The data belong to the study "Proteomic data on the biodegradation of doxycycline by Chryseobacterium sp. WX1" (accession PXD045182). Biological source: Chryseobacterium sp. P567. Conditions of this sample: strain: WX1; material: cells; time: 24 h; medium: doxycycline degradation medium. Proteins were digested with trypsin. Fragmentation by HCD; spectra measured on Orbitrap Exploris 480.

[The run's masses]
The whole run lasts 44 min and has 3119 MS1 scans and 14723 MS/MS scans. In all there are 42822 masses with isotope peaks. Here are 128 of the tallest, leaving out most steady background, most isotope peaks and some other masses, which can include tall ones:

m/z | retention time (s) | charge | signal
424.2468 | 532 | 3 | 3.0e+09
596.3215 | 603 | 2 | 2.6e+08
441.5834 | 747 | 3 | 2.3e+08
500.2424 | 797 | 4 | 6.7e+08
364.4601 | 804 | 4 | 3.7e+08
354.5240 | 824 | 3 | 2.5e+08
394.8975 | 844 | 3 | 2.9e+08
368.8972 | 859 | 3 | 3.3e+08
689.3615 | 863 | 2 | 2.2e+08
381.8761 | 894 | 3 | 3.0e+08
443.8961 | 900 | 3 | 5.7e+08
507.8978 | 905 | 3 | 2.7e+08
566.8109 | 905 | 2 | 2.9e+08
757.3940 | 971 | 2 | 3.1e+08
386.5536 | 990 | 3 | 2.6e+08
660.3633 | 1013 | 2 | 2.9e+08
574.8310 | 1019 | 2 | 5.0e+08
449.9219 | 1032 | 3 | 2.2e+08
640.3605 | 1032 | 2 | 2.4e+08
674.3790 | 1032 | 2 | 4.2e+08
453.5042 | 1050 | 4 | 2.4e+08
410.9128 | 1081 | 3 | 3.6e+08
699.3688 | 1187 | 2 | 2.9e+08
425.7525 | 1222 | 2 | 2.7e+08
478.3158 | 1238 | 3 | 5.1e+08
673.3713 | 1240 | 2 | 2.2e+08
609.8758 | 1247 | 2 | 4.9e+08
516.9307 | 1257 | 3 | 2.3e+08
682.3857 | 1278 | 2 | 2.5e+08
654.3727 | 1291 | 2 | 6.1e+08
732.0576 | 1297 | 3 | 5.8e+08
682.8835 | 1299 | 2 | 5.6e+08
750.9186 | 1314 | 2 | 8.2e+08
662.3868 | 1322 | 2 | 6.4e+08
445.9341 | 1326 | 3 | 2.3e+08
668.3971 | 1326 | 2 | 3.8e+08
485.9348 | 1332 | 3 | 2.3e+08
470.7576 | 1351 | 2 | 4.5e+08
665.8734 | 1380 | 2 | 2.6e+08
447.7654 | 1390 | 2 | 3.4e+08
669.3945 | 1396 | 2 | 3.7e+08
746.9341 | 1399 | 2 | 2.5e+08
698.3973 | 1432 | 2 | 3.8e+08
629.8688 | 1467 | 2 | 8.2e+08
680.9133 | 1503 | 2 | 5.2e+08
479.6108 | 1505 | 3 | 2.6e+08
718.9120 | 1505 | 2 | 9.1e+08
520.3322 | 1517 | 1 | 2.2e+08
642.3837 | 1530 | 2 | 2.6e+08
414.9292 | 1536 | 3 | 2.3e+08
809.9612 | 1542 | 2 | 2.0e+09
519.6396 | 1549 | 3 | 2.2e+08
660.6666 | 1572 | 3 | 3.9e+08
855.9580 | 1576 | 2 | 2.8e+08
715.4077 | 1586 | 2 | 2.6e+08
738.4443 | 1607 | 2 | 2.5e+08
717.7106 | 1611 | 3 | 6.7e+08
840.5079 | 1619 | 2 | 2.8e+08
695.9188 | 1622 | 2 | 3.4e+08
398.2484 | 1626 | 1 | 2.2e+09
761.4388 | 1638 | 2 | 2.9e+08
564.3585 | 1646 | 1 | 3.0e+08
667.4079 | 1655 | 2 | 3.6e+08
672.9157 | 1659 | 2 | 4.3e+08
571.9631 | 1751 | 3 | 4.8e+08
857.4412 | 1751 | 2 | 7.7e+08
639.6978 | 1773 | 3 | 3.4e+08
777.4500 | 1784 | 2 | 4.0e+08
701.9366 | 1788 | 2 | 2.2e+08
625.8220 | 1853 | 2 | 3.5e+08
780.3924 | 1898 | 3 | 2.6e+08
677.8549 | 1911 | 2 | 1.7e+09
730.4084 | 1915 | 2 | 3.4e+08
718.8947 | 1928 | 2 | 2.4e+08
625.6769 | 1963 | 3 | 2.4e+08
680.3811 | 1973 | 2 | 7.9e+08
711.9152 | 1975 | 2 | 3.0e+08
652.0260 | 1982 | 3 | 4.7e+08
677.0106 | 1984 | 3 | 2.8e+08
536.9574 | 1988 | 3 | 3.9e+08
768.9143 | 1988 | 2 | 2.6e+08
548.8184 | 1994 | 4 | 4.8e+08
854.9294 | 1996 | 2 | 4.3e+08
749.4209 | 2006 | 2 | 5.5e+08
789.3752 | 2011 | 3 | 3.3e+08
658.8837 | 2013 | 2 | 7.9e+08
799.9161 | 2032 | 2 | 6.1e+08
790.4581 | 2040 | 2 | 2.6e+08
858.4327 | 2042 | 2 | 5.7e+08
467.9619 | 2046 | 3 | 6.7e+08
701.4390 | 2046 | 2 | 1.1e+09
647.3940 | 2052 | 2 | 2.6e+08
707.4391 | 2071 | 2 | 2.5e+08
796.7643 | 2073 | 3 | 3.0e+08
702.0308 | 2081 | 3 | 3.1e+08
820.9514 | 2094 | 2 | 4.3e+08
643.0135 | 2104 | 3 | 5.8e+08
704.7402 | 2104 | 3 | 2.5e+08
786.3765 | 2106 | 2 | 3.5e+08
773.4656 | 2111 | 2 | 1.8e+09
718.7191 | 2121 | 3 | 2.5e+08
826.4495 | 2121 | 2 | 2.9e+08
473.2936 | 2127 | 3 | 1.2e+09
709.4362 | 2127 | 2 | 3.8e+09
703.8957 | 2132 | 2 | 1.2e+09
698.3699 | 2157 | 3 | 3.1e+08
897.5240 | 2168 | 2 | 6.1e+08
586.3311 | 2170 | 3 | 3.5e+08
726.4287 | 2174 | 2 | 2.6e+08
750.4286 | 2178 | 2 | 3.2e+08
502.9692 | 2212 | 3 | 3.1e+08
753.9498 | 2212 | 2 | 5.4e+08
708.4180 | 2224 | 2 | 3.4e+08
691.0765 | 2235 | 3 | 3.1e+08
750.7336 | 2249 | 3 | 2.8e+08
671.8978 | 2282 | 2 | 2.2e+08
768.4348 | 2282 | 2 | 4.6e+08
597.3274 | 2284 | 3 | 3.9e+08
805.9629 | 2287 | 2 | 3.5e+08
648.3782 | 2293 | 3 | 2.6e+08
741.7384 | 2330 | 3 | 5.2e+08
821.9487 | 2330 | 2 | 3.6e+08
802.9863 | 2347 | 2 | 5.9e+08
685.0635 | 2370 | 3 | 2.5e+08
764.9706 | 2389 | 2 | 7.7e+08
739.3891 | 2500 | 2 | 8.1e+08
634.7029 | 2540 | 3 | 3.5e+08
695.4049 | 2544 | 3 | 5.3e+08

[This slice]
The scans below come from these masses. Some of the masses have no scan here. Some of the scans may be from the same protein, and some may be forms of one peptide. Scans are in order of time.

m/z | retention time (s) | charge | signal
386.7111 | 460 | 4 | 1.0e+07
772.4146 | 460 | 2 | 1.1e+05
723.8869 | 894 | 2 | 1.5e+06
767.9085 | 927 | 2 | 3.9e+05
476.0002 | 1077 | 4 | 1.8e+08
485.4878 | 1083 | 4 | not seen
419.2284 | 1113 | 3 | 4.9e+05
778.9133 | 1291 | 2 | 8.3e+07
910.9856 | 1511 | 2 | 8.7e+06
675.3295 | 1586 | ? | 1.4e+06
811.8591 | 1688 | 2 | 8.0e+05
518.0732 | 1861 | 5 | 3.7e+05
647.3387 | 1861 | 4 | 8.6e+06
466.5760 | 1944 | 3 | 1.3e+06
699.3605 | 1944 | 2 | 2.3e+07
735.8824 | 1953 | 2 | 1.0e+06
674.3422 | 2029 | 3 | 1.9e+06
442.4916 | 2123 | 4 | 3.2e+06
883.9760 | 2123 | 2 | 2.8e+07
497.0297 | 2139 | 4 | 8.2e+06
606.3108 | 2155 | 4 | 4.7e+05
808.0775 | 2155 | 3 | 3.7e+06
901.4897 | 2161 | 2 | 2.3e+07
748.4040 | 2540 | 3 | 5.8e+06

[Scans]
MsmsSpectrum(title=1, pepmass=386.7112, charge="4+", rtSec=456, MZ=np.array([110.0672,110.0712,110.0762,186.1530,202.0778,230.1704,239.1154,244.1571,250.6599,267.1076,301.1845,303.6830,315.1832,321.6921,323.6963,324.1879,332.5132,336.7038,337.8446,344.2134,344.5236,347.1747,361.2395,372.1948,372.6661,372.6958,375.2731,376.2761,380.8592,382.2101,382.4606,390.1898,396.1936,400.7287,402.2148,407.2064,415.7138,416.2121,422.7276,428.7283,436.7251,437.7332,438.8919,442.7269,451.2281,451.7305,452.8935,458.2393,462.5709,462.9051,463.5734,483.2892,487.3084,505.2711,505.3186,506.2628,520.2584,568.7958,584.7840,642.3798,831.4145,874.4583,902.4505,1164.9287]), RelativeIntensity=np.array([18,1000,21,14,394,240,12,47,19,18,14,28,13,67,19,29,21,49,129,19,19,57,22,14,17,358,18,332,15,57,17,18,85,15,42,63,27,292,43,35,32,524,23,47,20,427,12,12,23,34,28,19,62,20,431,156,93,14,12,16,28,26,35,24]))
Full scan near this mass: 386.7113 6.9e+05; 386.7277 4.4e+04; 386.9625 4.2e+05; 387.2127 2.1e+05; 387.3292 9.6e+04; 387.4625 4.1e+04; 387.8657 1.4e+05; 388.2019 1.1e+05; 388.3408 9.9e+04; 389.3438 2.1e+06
Call: [+229.1629]-NREDSAHEK[+229.1629], very strong, 99%
From: Radical SAM protein (EU348_19090, A0A411DS49, Chryseobacterium indologenes)
Ion assignments:
imm H 110.0712
y2 505.3186
b6^2 451.7305
b4^2 372.6958
y1 376.2761
b5^2 416.2121
whole tag 230.1704
b7^2 520.2584
y3^2 321.6921
b5-H2O^2 407.2064
y2-H2O 487.3084
b7^3 347.1747
precursor-H2O^4 382.2101
b6-H2O^2 442.7269
y2-H2O^2 244.1571
b6 902.4505
b5 831.4145
a6 874.4583
b2^2 250.6599
b1 344.2134
b2-NH3 483.2892
b8^3 390.1898
int(HE) 267.1076
precursor-NH3^4 382.4606
y3 642.3798
y5^2 400.7287
b3^2 315.1832
int(HE-CO) 239.1154
y6^2 458.2393
b8^2 584.7840

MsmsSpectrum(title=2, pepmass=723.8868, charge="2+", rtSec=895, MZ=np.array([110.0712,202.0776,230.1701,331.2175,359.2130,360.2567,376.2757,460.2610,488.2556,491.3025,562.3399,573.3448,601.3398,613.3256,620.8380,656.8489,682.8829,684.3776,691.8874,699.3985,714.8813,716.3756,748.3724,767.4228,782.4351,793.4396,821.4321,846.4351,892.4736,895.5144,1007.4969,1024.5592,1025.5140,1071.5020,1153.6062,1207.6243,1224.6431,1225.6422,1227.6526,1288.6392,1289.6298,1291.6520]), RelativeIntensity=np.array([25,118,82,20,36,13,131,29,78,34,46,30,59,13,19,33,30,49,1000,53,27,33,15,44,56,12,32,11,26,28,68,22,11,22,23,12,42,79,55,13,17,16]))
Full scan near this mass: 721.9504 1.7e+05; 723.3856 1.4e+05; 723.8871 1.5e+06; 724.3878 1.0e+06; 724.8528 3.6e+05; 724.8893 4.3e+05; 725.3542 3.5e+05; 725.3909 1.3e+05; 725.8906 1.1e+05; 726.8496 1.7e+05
Call: [+229.1629]-EELM[+15.9949]HADK[+229.1629], very strong, 99%
From: Ferritin (EG352_17660, A0AAD1DX14, Chryseobacterium indologenes)
Ion assignments:
precursor-CH4SO^2 691.8874
y1 376.2757
whole tag 230.1701
b2 488.2556
b7-CH4SO 1007.4969
b3 601.3398
y5-CH4SO 782.4351
y4 699.3985
b4-CH4SO 684.3776
y3 562.3399
b1 359.2130
y2 491.3025
b5-CH4SO 821.4321
a3 573.3448
a2 460.2610
y6-CH4SO 895.5144
precursor-H2O^2 714.8813
b6-CH4SO 892.4736
imm H 110.0712
b7 1071.5020
y7-CH4SO 1024.5592
a1 331.2175
b4 748.3724
y5 846.4351

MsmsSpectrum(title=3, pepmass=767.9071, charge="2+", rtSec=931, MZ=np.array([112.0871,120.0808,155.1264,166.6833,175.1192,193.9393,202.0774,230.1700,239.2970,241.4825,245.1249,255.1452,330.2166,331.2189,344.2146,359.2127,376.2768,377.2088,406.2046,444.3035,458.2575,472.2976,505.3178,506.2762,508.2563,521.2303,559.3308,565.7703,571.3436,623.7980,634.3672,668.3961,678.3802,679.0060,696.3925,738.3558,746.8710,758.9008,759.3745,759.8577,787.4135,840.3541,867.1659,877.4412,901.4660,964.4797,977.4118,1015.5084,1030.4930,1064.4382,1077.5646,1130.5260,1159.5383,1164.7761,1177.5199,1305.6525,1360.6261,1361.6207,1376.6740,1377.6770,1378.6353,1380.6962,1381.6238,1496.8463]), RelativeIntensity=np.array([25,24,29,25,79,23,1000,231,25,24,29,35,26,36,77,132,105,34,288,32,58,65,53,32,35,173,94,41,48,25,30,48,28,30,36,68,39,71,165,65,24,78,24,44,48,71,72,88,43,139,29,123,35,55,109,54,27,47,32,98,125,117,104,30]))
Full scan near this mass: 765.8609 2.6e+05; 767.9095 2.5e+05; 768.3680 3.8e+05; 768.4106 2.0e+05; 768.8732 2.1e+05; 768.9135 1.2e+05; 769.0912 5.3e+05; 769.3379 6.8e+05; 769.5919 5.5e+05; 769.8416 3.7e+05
Call: [+229.1629]-NNLSENEEK[+229.1629], strong, 90%
From: DUF349 domain-containing protein (EU348_14245, A0A411DPI9, Chryseobacterium indologenes)
Ion assignments:
whole tag 230.1700
y1 376.2768
b1 344.2146
y6 964.4797
precursor-H2O^2 758.9008
b2 458.2575
y2 505.3178
b6 901.4660
b3 571.3436
y5 877.4412
b7 1030.4930
b8 1159.5383
y3 634.3672
y7 1077.5646
b5 787.4135

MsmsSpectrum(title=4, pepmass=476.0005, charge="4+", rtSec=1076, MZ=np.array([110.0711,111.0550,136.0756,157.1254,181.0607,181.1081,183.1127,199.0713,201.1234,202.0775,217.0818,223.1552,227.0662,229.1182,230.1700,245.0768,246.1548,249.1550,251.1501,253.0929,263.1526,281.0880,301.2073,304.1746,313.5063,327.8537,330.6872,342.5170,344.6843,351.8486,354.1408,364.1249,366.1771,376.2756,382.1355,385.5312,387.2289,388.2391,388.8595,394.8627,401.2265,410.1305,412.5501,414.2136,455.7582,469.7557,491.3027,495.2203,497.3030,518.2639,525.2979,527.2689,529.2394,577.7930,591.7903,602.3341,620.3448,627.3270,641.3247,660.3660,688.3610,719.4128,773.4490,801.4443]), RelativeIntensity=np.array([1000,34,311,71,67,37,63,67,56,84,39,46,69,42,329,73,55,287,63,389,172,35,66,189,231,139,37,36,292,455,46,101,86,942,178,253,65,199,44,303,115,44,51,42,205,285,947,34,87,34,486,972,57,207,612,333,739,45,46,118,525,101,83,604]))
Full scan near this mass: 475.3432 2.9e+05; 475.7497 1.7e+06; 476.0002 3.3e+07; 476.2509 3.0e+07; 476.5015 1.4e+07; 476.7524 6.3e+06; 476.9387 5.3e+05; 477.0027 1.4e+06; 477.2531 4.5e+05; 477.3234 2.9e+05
Call: [+229.1629]-ASHYIHDEVEDK[+229.1629], very strong, 99%
From: DUF349 domain-containing protein (EU348_14245, A0A411DPI9, Chryseobacterium indologenes)
Ion assignments:
imm H 110.0711
b7^2 527.2689
y2 491.3027
y1 376.2756
y3 620.3448
b8^2 591.7903
b5 801.4443
b4 688.3610
b3 525.2979
b7^3 351.8486
int(HD) 253.0929
y3-H2O 602.3341
whole tag 230.1700
imm Y 136.0756
b8^3 394.8627
b4^2 344.6843
b6^2 469.7557
b6^3 313.5063
b2 388.2391
int(HDE) 382.1355
b3^2 263.1526
a4 660.3660
b5^2 401.2265
y4 719.4128
int(HDE-H2O) 364.1249
a3 497.3030
int(IHD) 366.1771
a5 773.4490
int(DE) 245.0768
int(DE-H2O) 227.0662
b1 301.2073
int(IH) 251.1501
int(YIHD) 529.2394
int(EV-CO) 201.1234
y2^2 246.1548
b9^2 641.3247
int(IH-CO) 223.1552
int(HYI) 414.2136
int(EV) 229.1182
int(DE-CO) 217.0818
int(IHDE) 495.2203
b7-H2O^2 518.2639

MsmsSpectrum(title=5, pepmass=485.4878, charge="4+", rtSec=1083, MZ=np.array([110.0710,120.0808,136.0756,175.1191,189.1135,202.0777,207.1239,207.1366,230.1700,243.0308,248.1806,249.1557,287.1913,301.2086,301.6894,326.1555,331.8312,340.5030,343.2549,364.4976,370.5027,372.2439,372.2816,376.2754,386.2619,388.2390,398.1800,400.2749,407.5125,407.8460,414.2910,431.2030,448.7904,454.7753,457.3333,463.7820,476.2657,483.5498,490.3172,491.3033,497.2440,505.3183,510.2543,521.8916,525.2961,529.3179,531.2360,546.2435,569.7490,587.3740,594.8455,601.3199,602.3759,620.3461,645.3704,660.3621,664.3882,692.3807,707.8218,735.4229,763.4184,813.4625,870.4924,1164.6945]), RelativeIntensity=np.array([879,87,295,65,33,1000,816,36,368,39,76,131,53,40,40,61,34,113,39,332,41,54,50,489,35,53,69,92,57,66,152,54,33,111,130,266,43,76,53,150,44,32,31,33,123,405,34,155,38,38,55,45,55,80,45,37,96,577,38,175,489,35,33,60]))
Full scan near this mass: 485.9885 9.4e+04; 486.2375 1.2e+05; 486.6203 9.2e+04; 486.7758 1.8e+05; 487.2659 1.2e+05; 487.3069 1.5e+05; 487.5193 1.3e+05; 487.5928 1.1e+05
Against scan 4, the neutral mass is about 37.95 Da heavier. Recurring here: that scan's b1, b2, b3, y1, y2 and y3. Shifted by that mass, divided by the ion's charge: that scan's b7^2 to 546.2435, b7^3 to 364.4976, b8^3 to 407.5125.
Call: [+229.1629]-ASHYIHDEVEDK[+229.1629] + a calcium ion in place of two protons (+37.947 Da) (site open), strong, 90%
From: DUF349 domain-containing protein (EU348_14245, A0A411DPI9, Chryseobacterium indologenes)
Ion assignments:
imm H 110.0710
y1 376.2754
whole tag 230.1700
b7^3 364.4976
imm Y 136.0756
b7^2 546.2435
y2 491.3033
b3 525.2961
y3 620.3461
b10^3 483.5498
b8^3 13C 407.8460
b8^3 407.5125
b2 388.2390
b1 301.2086
y7^2 569.7490
y9^2 707.8218
b11^3 521.8916

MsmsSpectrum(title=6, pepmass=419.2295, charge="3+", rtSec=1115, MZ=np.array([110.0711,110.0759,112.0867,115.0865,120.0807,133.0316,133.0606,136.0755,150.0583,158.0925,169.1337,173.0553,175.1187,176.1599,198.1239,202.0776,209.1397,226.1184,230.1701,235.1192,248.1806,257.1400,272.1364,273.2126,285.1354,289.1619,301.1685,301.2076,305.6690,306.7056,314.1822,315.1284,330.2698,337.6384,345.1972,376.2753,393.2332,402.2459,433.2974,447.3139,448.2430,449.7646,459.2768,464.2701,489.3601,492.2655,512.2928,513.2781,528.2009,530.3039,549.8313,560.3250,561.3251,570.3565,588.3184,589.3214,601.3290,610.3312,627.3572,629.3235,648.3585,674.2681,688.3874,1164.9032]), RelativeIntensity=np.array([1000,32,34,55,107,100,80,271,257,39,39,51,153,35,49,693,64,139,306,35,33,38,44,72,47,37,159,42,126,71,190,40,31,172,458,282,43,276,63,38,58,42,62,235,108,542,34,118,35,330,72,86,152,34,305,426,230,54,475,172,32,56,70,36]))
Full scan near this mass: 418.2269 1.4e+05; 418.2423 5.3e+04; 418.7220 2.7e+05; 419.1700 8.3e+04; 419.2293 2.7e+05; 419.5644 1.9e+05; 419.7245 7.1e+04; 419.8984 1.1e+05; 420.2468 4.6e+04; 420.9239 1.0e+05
Call: [+229.1629]-DFHPQLNR, very strong, 99%
From: Glycerol kinase (glpK, A0A411DNH5, Chryseobacterium indologenes)
Ion assignments:
imm H 110.0711
b2 492.2655
y5 627.3572
b1 345.1972
y4 530.3039
whole tag 230.1701
y3 402.2459
a2 464.2701
a3 601.3290
y5^2 314.1822
b3 629.3235
y1 175.1187
int(PQ) 226.1184
y5-NH3^2 305.6690
y4-NH3 513.2781
imm F 120.0807
y5-NH3 610.3312
int(PQ-CO) 198.1239
int(FH) 285.1354
y2-NH3 272.1364
y1-NH3 158.0925
y4-NH3^2 257.1400
y2 289.1619
int(HP) 235.1192
y4-H2O 512.2928
imm R-NH3 112.0867

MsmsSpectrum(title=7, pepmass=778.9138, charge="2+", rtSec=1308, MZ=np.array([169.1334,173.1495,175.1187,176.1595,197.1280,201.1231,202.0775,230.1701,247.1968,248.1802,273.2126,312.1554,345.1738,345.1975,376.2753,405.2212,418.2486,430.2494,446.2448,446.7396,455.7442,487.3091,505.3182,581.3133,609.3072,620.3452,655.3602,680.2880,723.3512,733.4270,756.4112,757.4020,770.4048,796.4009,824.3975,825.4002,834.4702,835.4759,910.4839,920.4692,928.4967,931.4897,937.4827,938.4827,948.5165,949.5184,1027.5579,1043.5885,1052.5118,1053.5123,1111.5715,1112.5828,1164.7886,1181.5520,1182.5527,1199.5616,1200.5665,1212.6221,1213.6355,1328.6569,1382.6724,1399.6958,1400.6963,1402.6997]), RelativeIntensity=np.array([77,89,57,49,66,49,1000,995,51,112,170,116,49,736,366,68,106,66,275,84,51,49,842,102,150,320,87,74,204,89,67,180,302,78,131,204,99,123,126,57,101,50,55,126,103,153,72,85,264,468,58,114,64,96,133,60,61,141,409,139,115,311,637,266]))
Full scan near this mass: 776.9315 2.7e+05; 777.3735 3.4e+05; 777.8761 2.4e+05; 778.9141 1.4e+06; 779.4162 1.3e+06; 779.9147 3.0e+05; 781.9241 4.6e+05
Call: [+229.1629]-DTYNTIDEK[+229.1629], very strong, 99%
From: DUF349 domain-containing protein (EU348_14245, A0A411DPI9, Chryseobacterium indologenes)
Ion assignments:
whole tag 230.1701
y2 505.3182
b1 345.1975
y1 376.2753
y3 620.3452
precursor-NH3^2 770.4048
b2 446.2448
b7 1052.5118
b4 723.3512
b3 609.3072
y8 1212.6221
b8 13C 1182.5527
b5 824.3975
a2 418.2486
y6 948.5165
a3 581.3133
y5 834.4702
b8 1181.5520
y4 733.4270
a5 796.4009
b6 937.4827
y6-NH3 931.4897
y2-H2O 487.3091

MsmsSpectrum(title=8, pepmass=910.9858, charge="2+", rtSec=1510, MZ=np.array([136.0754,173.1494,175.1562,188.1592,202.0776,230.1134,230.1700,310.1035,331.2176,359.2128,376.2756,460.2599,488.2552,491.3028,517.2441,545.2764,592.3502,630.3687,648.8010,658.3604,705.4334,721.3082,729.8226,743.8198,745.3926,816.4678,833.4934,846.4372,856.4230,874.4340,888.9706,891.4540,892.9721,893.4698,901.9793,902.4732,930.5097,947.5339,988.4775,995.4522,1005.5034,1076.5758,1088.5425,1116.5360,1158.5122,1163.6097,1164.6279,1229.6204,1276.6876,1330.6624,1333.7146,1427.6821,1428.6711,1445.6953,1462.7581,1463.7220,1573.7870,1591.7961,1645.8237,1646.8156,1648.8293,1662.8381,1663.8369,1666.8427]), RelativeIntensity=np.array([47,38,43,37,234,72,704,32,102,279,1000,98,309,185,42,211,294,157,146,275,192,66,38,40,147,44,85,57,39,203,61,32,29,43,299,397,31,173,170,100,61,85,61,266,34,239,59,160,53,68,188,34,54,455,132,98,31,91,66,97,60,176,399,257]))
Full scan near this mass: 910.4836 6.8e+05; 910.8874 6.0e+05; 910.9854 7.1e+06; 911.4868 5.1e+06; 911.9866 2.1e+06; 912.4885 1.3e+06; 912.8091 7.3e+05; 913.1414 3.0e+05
Call: [+229.1629]-EEGLSENQLTDK[+229.1629], very strong, 99%
From: DUF349 domain-containing protein (EU348_14245, A0A411DPI9, Chryseobacterium indologenes)
Ion assignments:
y1 376.2756
whole tag 230.1700
b11 1445.6953
precursor-NH3^2 902.4732
b2 488.2552
precursor-H2O^2 901.9793
y3 592.3502
b1 359.2128
b4 658.3604
b8 1116.5360
y8 1163.6097
b3 545.2764
b6 874.4340
y4 705.4334
y10 1333.7146
y2 491.3028
y6 947.5339
b7 988.4775
b9 1229.6204
a4 630.3687
b5 745.3926
y11 1462.7581
a1 331.2176
a2 460.2599
y5 833.4934
y7 1076.5758
b10 1330.6624
a8 1088.5425
a6 846.4372
b11-NH3 1428.6711
y9 1276.6876
y5-NH3 816.4678
b6-H2O 856.4230
b11-H2O 1427.6821
y6-NH3 930.5097

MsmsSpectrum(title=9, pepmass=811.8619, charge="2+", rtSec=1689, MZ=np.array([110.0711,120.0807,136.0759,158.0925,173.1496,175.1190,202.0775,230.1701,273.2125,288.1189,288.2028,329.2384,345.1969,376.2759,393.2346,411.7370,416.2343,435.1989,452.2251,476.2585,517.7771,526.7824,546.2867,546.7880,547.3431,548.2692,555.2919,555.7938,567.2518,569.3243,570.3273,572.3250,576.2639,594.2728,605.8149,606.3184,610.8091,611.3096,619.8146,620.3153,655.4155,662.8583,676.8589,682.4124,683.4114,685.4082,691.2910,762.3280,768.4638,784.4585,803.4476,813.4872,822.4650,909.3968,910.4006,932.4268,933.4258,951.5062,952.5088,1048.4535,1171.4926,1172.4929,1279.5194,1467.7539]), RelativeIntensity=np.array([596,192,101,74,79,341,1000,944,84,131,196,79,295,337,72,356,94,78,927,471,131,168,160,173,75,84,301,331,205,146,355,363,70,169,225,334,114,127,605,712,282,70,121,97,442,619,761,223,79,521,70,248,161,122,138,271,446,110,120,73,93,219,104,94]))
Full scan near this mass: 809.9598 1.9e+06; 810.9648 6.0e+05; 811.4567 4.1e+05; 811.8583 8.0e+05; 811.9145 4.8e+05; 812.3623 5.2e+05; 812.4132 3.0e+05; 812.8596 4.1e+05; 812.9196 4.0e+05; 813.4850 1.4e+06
Call: [+229.1629]-DAC[+57.0215]N[+0.9840]AFFN[+0.9840]NYR, very strong, 99%
From: DUF349 domain-containing protein (EU348_14245, A0A411DPI9, Chryseobacterium indologenes)
Ion assignments:
whole tag 230.1701
y3 452.2251
b4 691.2910
y1 175.1190
b1 345.1969
y7 932.4268
b5 762.3280
y4 567.2518
imm F 120.0807
b6 13C 910.4006
b6 909.3968
imm Y 136.0759
b2 416.2343
b8 1171.4926
a3 548.2692
y3-NH3 435.1989
y1-NH3 158.0925
b3 576.2639

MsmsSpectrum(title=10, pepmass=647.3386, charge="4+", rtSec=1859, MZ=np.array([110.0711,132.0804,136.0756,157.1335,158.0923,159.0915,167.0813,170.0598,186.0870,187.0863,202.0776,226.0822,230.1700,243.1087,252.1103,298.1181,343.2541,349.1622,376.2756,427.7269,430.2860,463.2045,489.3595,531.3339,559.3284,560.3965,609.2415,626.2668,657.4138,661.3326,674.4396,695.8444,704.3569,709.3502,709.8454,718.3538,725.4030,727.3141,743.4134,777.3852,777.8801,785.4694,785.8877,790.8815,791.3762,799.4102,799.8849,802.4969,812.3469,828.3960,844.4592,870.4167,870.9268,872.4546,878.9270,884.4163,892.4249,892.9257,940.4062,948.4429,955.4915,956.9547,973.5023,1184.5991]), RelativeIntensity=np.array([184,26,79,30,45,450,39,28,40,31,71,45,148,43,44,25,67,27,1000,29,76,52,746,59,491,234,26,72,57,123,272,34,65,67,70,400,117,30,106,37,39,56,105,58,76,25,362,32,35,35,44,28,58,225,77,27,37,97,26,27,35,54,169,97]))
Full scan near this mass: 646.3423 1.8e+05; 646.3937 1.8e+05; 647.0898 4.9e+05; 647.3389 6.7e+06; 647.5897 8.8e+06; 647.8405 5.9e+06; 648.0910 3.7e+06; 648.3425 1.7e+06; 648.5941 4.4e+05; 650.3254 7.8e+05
Call: [+229.1629]-LSEPSETPNHNYWQNAIK[+229.1629], very strong, 99%
From: DUF349 domain-containing protein (EU348_14245, A0A411DPI9, Chryseobacterium indologenes)
Ion assignments:
y1 376.2756
y2 489.3595
b3 559.3284
imm W 159.0915
b11^2 718.3538
b12^2 799.8849
y4 674.4396
y3 560.3965
b6 872.4546
imm H 110.0711
b7 973.5023
whole tag 230.1700
b10^2 661.3326
b5-H2O 725.4030
b5 743.4134
b9 1184.5991
b13^2 892.9257
imm Y 136.0756
b12-NH3^2 791.3762
b2 430.2860
int(PNHNY) 626.2668
b11-NH3^2 709.8454
b1 343.2541
b11-H2O^2 709.3502
a3 531.3339
b12-H2O^2 790.8815
y4-NH3 657.4138
y5-NH3 785.4694
b14^2 956.9547
int(PNHN) 463.2045
int(NA-CO) 158.0923
int(NH) 252.1103
a6 844.4592
int(QN) 243.1087
int(NA) 186.0870
int(PNHNYW) 812.3469
b7-H2O 955.4915
y5 802.4969
int(PNH) 349.1622
b14-NH3^2 948.4429
b13-NH3^2 884.4163

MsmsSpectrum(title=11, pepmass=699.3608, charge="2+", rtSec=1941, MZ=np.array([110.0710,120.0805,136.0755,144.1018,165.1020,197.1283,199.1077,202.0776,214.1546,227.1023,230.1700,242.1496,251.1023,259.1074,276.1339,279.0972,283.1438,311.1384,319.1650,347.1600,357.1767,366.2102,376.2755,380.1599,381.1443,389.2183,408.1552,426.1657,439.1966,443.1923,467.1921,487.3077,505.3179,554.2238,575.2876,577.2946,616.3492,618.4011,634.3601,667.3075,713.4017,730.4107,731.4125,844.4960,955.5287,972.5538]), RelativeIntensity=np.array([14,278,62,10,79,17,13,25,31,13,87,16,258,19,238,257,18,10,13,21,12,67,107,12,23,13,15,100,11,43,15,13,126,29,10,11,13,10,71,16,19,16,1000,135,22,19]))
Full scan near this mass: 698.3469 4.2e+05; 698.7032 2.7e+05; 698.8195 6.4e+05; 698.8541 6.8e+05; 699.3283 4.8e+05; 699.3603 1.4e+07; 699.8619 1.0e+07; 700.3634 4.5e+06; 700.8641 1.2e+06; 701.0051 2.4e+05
Call: DYFQLPEEK[+229.1629], very strong, 99%
From: Ketoacyl-ACP synthase III (EU348_10565, A0A411DMQ1, Chryseobacterium indologenes)
Ion assignments:
y4 731.4125
imm F 120.0805
a2 251.1023
b2 279.0972
int(FQ) 276.1339
y5 844.4960
y2 505.3179
y1 376.2755
b3 426.1657
whole tag 230.1700
y3 634.3601
y4^2 366.2102
imm Y 136.0755
int(QL-CO) 214.1546
b4 554.2238
y6-NH3 955.5287
y4-H2O 713.4017
y6 972.5538
int(YF-CO) 283.1438
int(QL) 242.1496
b5 667.3075
b3-H2O 408.1552
y2-H2O 487.3077
y3-H2O 616.3492
int(PE-CO) 199.1077
int(PE) 227.1023
int(FQL) 389.2183
int(YFQ) 439.1966
int(YF) 311.1384

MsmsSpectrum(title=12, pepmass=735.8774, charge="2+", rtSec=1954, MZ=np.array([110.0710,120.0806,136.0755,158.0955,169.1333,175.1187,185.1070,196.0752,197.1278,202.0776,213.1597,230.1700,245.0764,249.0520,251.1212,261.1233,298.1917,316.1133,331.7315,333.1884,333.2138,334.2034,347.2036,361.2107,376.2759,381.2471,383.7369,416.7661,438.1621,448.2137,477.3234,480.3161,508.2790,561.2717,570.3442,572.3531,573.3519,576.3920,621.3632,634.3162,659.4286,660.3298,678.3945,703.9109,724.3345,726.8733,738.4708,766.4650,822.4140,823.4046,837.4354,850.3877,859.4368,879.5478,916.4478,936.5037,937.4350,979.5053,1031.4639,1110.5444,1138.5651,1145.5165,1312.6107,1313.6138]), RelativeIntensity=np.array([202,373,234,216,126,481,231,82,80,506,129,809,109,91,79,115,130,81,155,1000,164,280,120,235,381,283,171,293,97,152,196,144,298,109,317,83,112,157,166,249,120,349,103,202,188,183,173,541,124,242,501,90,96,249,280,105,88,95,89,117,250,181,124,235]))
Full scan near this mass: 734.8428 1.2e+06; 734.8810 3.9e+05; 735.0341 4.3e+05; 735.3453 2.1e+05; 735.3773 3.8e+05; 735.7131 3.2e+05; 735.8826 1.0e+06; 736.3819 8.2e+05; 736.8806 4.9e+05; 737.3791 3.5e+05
Call: [+229.1629]-MFITDVSN[+0.9840]ASR, very strong, 99%
From: Glycerol kinase (glpK, A0A411DNH5, Chryseobacterium indologenes)
Ion assignments:
y3 333.1884
whole tag 230.1700
b5 837.4354
y1 175.1187
imm F 120.0806
b2 508.2790
b8 1138.5651
y6 634.3162
b1 361.2107
precursor-H2O^2 726.8733
b3 621.3632
a1 333.2138
y4 448.2137
y10 1110.5444
b6 936.5037
y8 850.3877

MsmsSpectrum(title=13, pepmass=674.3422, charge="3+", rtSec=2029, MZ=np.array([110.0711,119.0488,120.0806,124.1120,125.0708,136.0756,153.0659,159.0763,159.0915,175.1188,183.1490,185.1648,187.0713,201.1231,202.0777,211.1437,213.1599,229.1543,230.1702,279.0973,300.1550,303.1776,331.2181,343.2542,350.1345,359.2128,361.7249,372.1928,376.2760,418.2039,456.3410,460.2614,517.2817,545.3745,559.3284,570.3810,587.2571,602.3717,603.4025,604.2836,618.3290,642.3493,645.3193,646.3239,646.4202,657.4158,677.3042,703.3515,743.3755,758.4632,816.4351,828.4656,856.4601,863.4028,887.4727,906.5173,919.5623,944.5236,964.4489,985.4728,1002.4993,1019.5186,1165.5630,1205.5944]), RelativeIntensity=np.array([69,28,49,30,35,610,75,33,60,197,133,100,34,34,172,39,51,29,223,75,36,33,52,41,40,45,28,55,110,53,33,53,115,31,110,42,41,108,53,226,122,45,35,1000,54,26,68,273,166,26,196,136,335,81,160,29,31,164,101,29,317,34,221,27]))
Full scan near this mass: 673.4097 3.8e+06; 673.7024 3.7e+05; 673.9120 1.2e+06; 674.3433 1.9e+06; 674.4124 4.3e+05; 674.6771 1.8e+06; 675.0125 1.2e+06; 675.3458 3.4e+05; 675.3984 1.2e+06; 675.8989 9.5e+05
Call: [+229.1629]-ETGEPIYN[+0.9840]AIVWQDR, very strong, 99%
From: Glycerol kinase (glpK, A0A411DNH5, Chryseobacterium indologenes)
Ion assignments:
b4 646.3239
imm Y 136.0756
b6 856.4601
y8 1002.4993
y5 703.3515
y4 604.2836
whole tag 230.1702
y9 1165.5630
y1 175.1188
y6 816.4351
b5 743.3755
y7 887.4727
a6 828.4656
int(PI-CO) 183.1490
a4 618.3290
b3 517.2817
int(IV-CO) 185.1648
int(YN[+0.9840]) 279.0973
imm W 159.0915
y3 418.2039
b2 460.2614
a1 331.2181
int(IV) 213.1599
b1 359.2128
y4-NH3 587.2571
int(YN[+0.9840]A) 350.1345
int(PI) 211.1437
int(N[+0.9840]AI) 300.1550
int(GE) 187.0713
b7 1019.5186
int(TG) 159.0763
y8-NH3 985.4728
b9 1205.5944

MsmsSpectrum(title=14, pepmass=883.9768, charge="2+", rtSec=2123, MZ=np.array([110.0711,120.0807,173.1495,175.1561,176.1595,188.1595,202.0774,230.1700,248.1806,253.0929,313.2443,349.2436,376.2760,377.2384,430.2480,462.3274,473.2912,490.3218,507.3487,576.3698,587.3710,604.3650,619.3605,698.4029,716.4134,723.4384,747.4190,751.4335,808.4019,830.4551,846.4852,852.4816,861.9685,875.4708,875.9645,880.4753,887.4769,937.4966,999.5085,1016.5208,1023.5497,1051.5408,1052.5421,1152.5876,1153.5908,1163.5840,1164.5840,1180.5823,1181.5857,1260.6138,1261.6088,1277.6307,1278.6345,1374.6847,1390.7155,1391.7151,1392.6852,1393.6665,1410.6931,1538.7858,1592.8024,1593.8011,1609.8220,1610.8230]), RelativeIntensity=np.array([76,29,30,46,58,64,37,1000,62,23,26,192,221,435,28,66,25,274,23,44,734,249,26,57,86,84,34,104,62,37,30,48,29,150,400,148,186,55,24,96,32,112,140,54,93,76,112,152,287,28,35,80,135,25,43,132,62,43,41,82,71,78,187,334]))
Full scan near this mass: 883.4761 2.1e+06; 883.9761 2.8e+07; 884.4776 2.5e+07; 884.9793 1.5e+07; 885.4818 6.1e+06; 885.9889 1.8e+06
Call: [+229.1629]-FLNFEGNEPNK[+229.1629], very strong, 99%
From: a variant or close relative of Tyrosine--tRNA ligase (tyrS, A0A1Z3VXB2, Chryseobacterium indologenes)
Ion assignments:
whole tag 230.1700
y3 587.3710
b1 377.2384
b2 490.3218
b3 604.3650
y1 376.2760
a1 349.2436
y6 887.4769
b8 1180.5823
precursor-NH3^2 875.4708
b5 880.4753
b7 13C 1052.5421
b7 1051.5408
b4 751.4335
y7 1016.5208
y4 716.4134
a4 723.4384
b9 1277.6307
y8 1163.5840
a2 462.3274
y4-H2O 698.4029
b6 937.4966
a8 1152.5876
a5 852.4816
a3 576.3698
y10 1390.7155
y5 830.4551
b9-NH3 13C 1261.6088
a7 1023.5497
imm F 120.0807
b9-NH3 1260.6138
y2-NH3 473.2912

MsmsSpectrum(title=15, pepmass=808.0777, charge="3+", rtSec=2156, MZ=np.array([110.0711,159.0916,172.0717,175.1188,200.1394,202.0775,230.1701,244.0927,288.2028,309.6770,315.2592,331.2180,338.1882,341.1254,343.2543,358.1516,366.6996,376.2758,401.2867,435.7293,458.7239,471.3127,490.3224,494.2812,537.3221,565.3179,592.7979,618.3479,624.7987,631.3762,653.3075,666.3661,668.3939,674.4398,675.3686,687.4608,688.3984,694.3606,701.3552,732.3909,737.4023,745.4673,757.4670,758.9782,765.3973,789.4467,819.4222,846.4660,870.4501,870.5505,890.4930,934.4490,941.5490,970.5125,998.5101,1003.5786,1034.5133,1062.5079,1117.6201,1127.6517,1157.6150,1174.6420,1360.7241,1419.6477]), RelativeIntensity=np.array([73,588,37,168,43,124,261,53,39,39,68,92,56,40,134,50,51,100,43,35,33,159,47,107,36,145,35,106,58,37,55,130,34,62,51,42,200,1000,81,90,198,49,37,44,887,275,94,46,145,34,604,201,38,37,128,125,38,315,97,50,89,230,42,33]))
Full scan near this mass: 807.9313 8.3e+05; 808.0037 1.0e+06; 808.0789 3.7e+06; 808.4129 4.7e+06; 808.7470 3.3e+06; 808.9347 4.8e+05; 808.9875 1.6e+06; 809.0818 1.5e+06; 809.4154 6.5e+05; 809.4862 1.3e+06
Call: [+229.1629]-LQM[+15.9949]GGSDQWGNITTGTELIR, very strong, 99%
From: Tyrosine--tRNA ligase (tyrS, A0A1Z3VXB2, Chryseobacterium indologenes)
Ion assignments:
y8 890.4930
imm W 159.0916
b8 1062.5079
y7 789.4467
whole tag 230.1701
y11 1174.6420
b7 934.4490
y6 688.3984
y1 175.1188
b2 471.3127
b7-CH4SO 870.4501
b1 343.2543
b8-CH4SO 998.5101
y9 1003.5786
b3 618.3479
y10 1117.6201
b6 819.4222
b5 732.3909
y11-NH3 1157.6150
a1 315.2592
int(DQ) 244.0927
b4 675.3686
int(WGN) 358.1516
y3 401.2867
y12 1360.7241
y2 288.2028
a8 1034.5133
int(GN) 172.0717
y5 631.3762
b5-CH4SO 668.3939
b11 1419.6477

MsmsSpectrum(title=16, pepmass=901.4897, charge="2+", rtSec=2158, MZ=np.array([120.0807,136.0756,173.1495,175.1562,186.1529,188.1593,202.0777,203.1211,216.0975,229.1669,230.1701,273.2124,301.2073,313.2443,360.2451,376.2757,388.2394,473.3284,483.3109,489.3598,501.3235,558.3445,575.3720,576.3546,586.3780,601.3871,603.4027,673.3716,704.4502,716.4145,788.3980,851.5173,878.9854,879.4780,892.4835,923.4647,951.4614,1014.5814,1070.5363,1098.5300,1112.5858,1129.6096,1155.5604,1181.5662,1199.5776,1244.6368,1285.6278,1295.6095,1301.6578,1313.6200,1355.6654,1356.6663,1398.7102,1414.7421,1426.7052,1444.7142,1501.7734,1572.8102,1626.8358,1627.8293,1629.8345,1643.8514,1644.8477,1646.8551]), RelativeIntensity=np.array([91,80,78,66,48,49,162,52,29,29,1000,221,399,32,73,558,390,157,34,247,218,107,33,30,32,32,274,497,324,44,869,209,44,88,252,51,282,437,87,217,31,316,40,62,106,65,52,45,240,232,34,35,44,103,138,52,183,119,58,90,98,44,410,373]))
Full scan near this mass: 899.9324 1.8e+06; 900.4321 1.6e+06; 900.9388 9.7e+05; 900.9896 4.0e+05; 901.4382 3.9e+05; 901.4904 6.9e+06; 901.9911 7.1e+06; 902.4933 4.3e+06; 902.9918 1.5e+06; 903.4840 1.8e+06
Call: [+229.1629]-ASLGDDYFTNLK[+229.1629], very strong, 99%
From: Carboxypeptidase regulatory-like domain-containing protein (EU348_19795, A0A411DSG3, Chryseobacterium indologenes)
Ion assignments:
whole tag 230.1701
b6 788.3980
y1 376.2757
b5 673.3716
y6 1014.5814
b1 301.2073
b2 388.2394
y4 704.4502
y7 1129.6096
b7 951.4614
y3 603.4027
precursor-H2O^2 892.4835
y2 489.3598
y9 1301.6578
b10 1313.6200
a1 273.2124
b3 501.3235
b8 1098.5300
y5 851.5173
y11 1501.7734
a3 473.3284
b11 1426.7052
b4 558.3445
b9 1199.5776
y10 1414.7421
imm F 120.0807
a8 1070.5363
imm Y 136.0756
a2 360.2451
y8 1244.6368
b9-H2O 1181.5662
a10 1285.6278
a7 923.4647
b10-H2O 1295.6095
a11 1398.7102
b3-H2O 483.3109
y3-NH3 586.3780
y7-NH3 1112.5858
int(TN) 216.0975

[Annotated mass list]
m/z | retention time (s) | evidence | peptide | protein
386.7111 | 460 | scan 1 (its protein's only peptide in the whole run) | [+229.1629]-NREDSAHEK[+229.1629] | Radical SAM protein (A0A411DS49) (rests on one peptide)
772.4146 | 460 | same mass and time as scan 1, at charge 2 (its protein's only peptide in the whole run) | [+229.1629]-NREDSAHEK[+229.1629] | Radical SAM protein (A0A411DS49) (rests on one peptide)
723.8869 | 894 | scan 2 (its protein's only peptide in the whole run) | [+229.1629]-EELM[+15.9949]HADK[+229.1629] | Ferritin (A0AAD1DX14) (rests on one peptide)
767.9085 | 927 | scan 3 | [+229.1629]-NNLSENEEK[+229.1629] | DUF349 domain-containing protein (A0A411DPI9)
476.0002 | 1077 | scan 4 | [+229.1629]-ASHYIHDEVEDK[+229.1629] | DUF349 domain-containing protein (A0A411DPI9)
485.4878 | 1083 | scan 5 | [+229.1629]-ASHYIHDEVEDK[+229.1629] with a calcium ion in place of two protons (+37.947 Da); the site is not settled | DUF349 domain-containing protein (A0A411DPI9)
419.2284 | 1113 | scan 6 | [+229.1629]-DFHPQLNR | glpK
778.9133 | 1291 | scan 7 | [+229.1629]-DTYNTIDEK[+229.1629] | DUF349 domain-containing protein (A0A411DPI9)
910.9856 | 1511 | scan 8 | [+229.1629]-EEGLSENQLTDK[+229.1629] | DUF349 domain-containing protein (A0A411DPI9)
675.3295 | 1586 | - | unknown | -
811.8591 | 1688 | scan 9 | [+229.1629]-DAC[+57.0215]N[+0.9840]AFFN[+0.9840]NYR | DUF349 domain-containing protein (A0A411DPI9)
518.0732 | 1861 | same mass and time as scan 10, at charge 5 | [+229.1629]-LSEPSETPNHNYWQNAIK[+229.1629] | DUF349 domain-containing protein (A0A411DPI9)
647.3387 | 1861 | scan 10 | [+229.1629]-LSEPSETPNHNYWQNAIK[+229.1629] | DUF349 domain-containing protein (A0A411DPI9)
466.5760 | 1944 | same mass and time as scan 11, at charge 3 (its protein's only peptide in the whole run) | DYFQLPEEK[+229.1629] | Ketoacyl-ACP synthase III (A0A411DMQ1) (rests on one peptide)
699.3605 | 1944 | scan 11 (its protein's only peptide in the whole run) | DYFQLPEEK[+229.1629] | Ketoacyl-ACP synthase III (A0A411DMQ1) (rests on one peptide)
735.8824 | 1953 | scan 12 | [+229.1629]-MFITDVSN[+0.9840]ASR | glpK
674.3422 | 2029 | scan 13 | [+229.1629]-ETGEPIYN[+0.9840]AIVWQDR | glpK
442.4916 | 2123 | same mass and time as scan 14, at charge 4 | [+229.1629]-FLNFEGNEPNK[+229.1629] | a variant or close relative of tyrS
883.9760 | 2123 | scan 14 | [+229.1629]-FLNFEGNEPNK[+229.1629] | a variant or close relative of tyrS
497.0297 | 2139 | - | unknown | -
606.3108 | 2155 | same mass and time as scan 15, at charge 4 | [+229.1629]-LQM[+15.9949]GGSDQWGNITTGTELIR | tyrS
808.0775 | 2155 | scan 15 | [+229.1629]-LQM[+15.9949]GGSDQWGNITTGTELIR | tyrS
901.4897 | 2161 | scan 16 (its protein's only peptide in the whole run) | [+229.1629]-ASLGDDYFTNLK[+229.1629] | Carboxypeptidase regulatory-like domain-containing protein (A0A411DSG3) (rests on one peptide)
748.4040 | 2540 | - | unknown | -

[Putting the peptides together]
- Scans 3, 4, 5, 7, 8, 9 and 10: 6 peptides of DUF349 domain-containing protein (EU348_14245, A0A411DPI9, Chryseobacterium indologenes). These scans cover residues 5-13, 81-92, 311-328, 434-444, 525-536 and 573-581 of its 599 residues.
- Scans 6, 12 and 13: 3 peptides of Glycerol kinase (glpK, A0A411DNH5, Chryseobacterium indologenes). These scans cover residues 92-106, 178-188 and 468-475 of its 498 residues.
- Scans 14 and 15: 2 peptides of Tyrosine--tRNA ligase (tyrS, A0A1Z3VXB2, Chryseobacterium indologenes) or of its close relatives.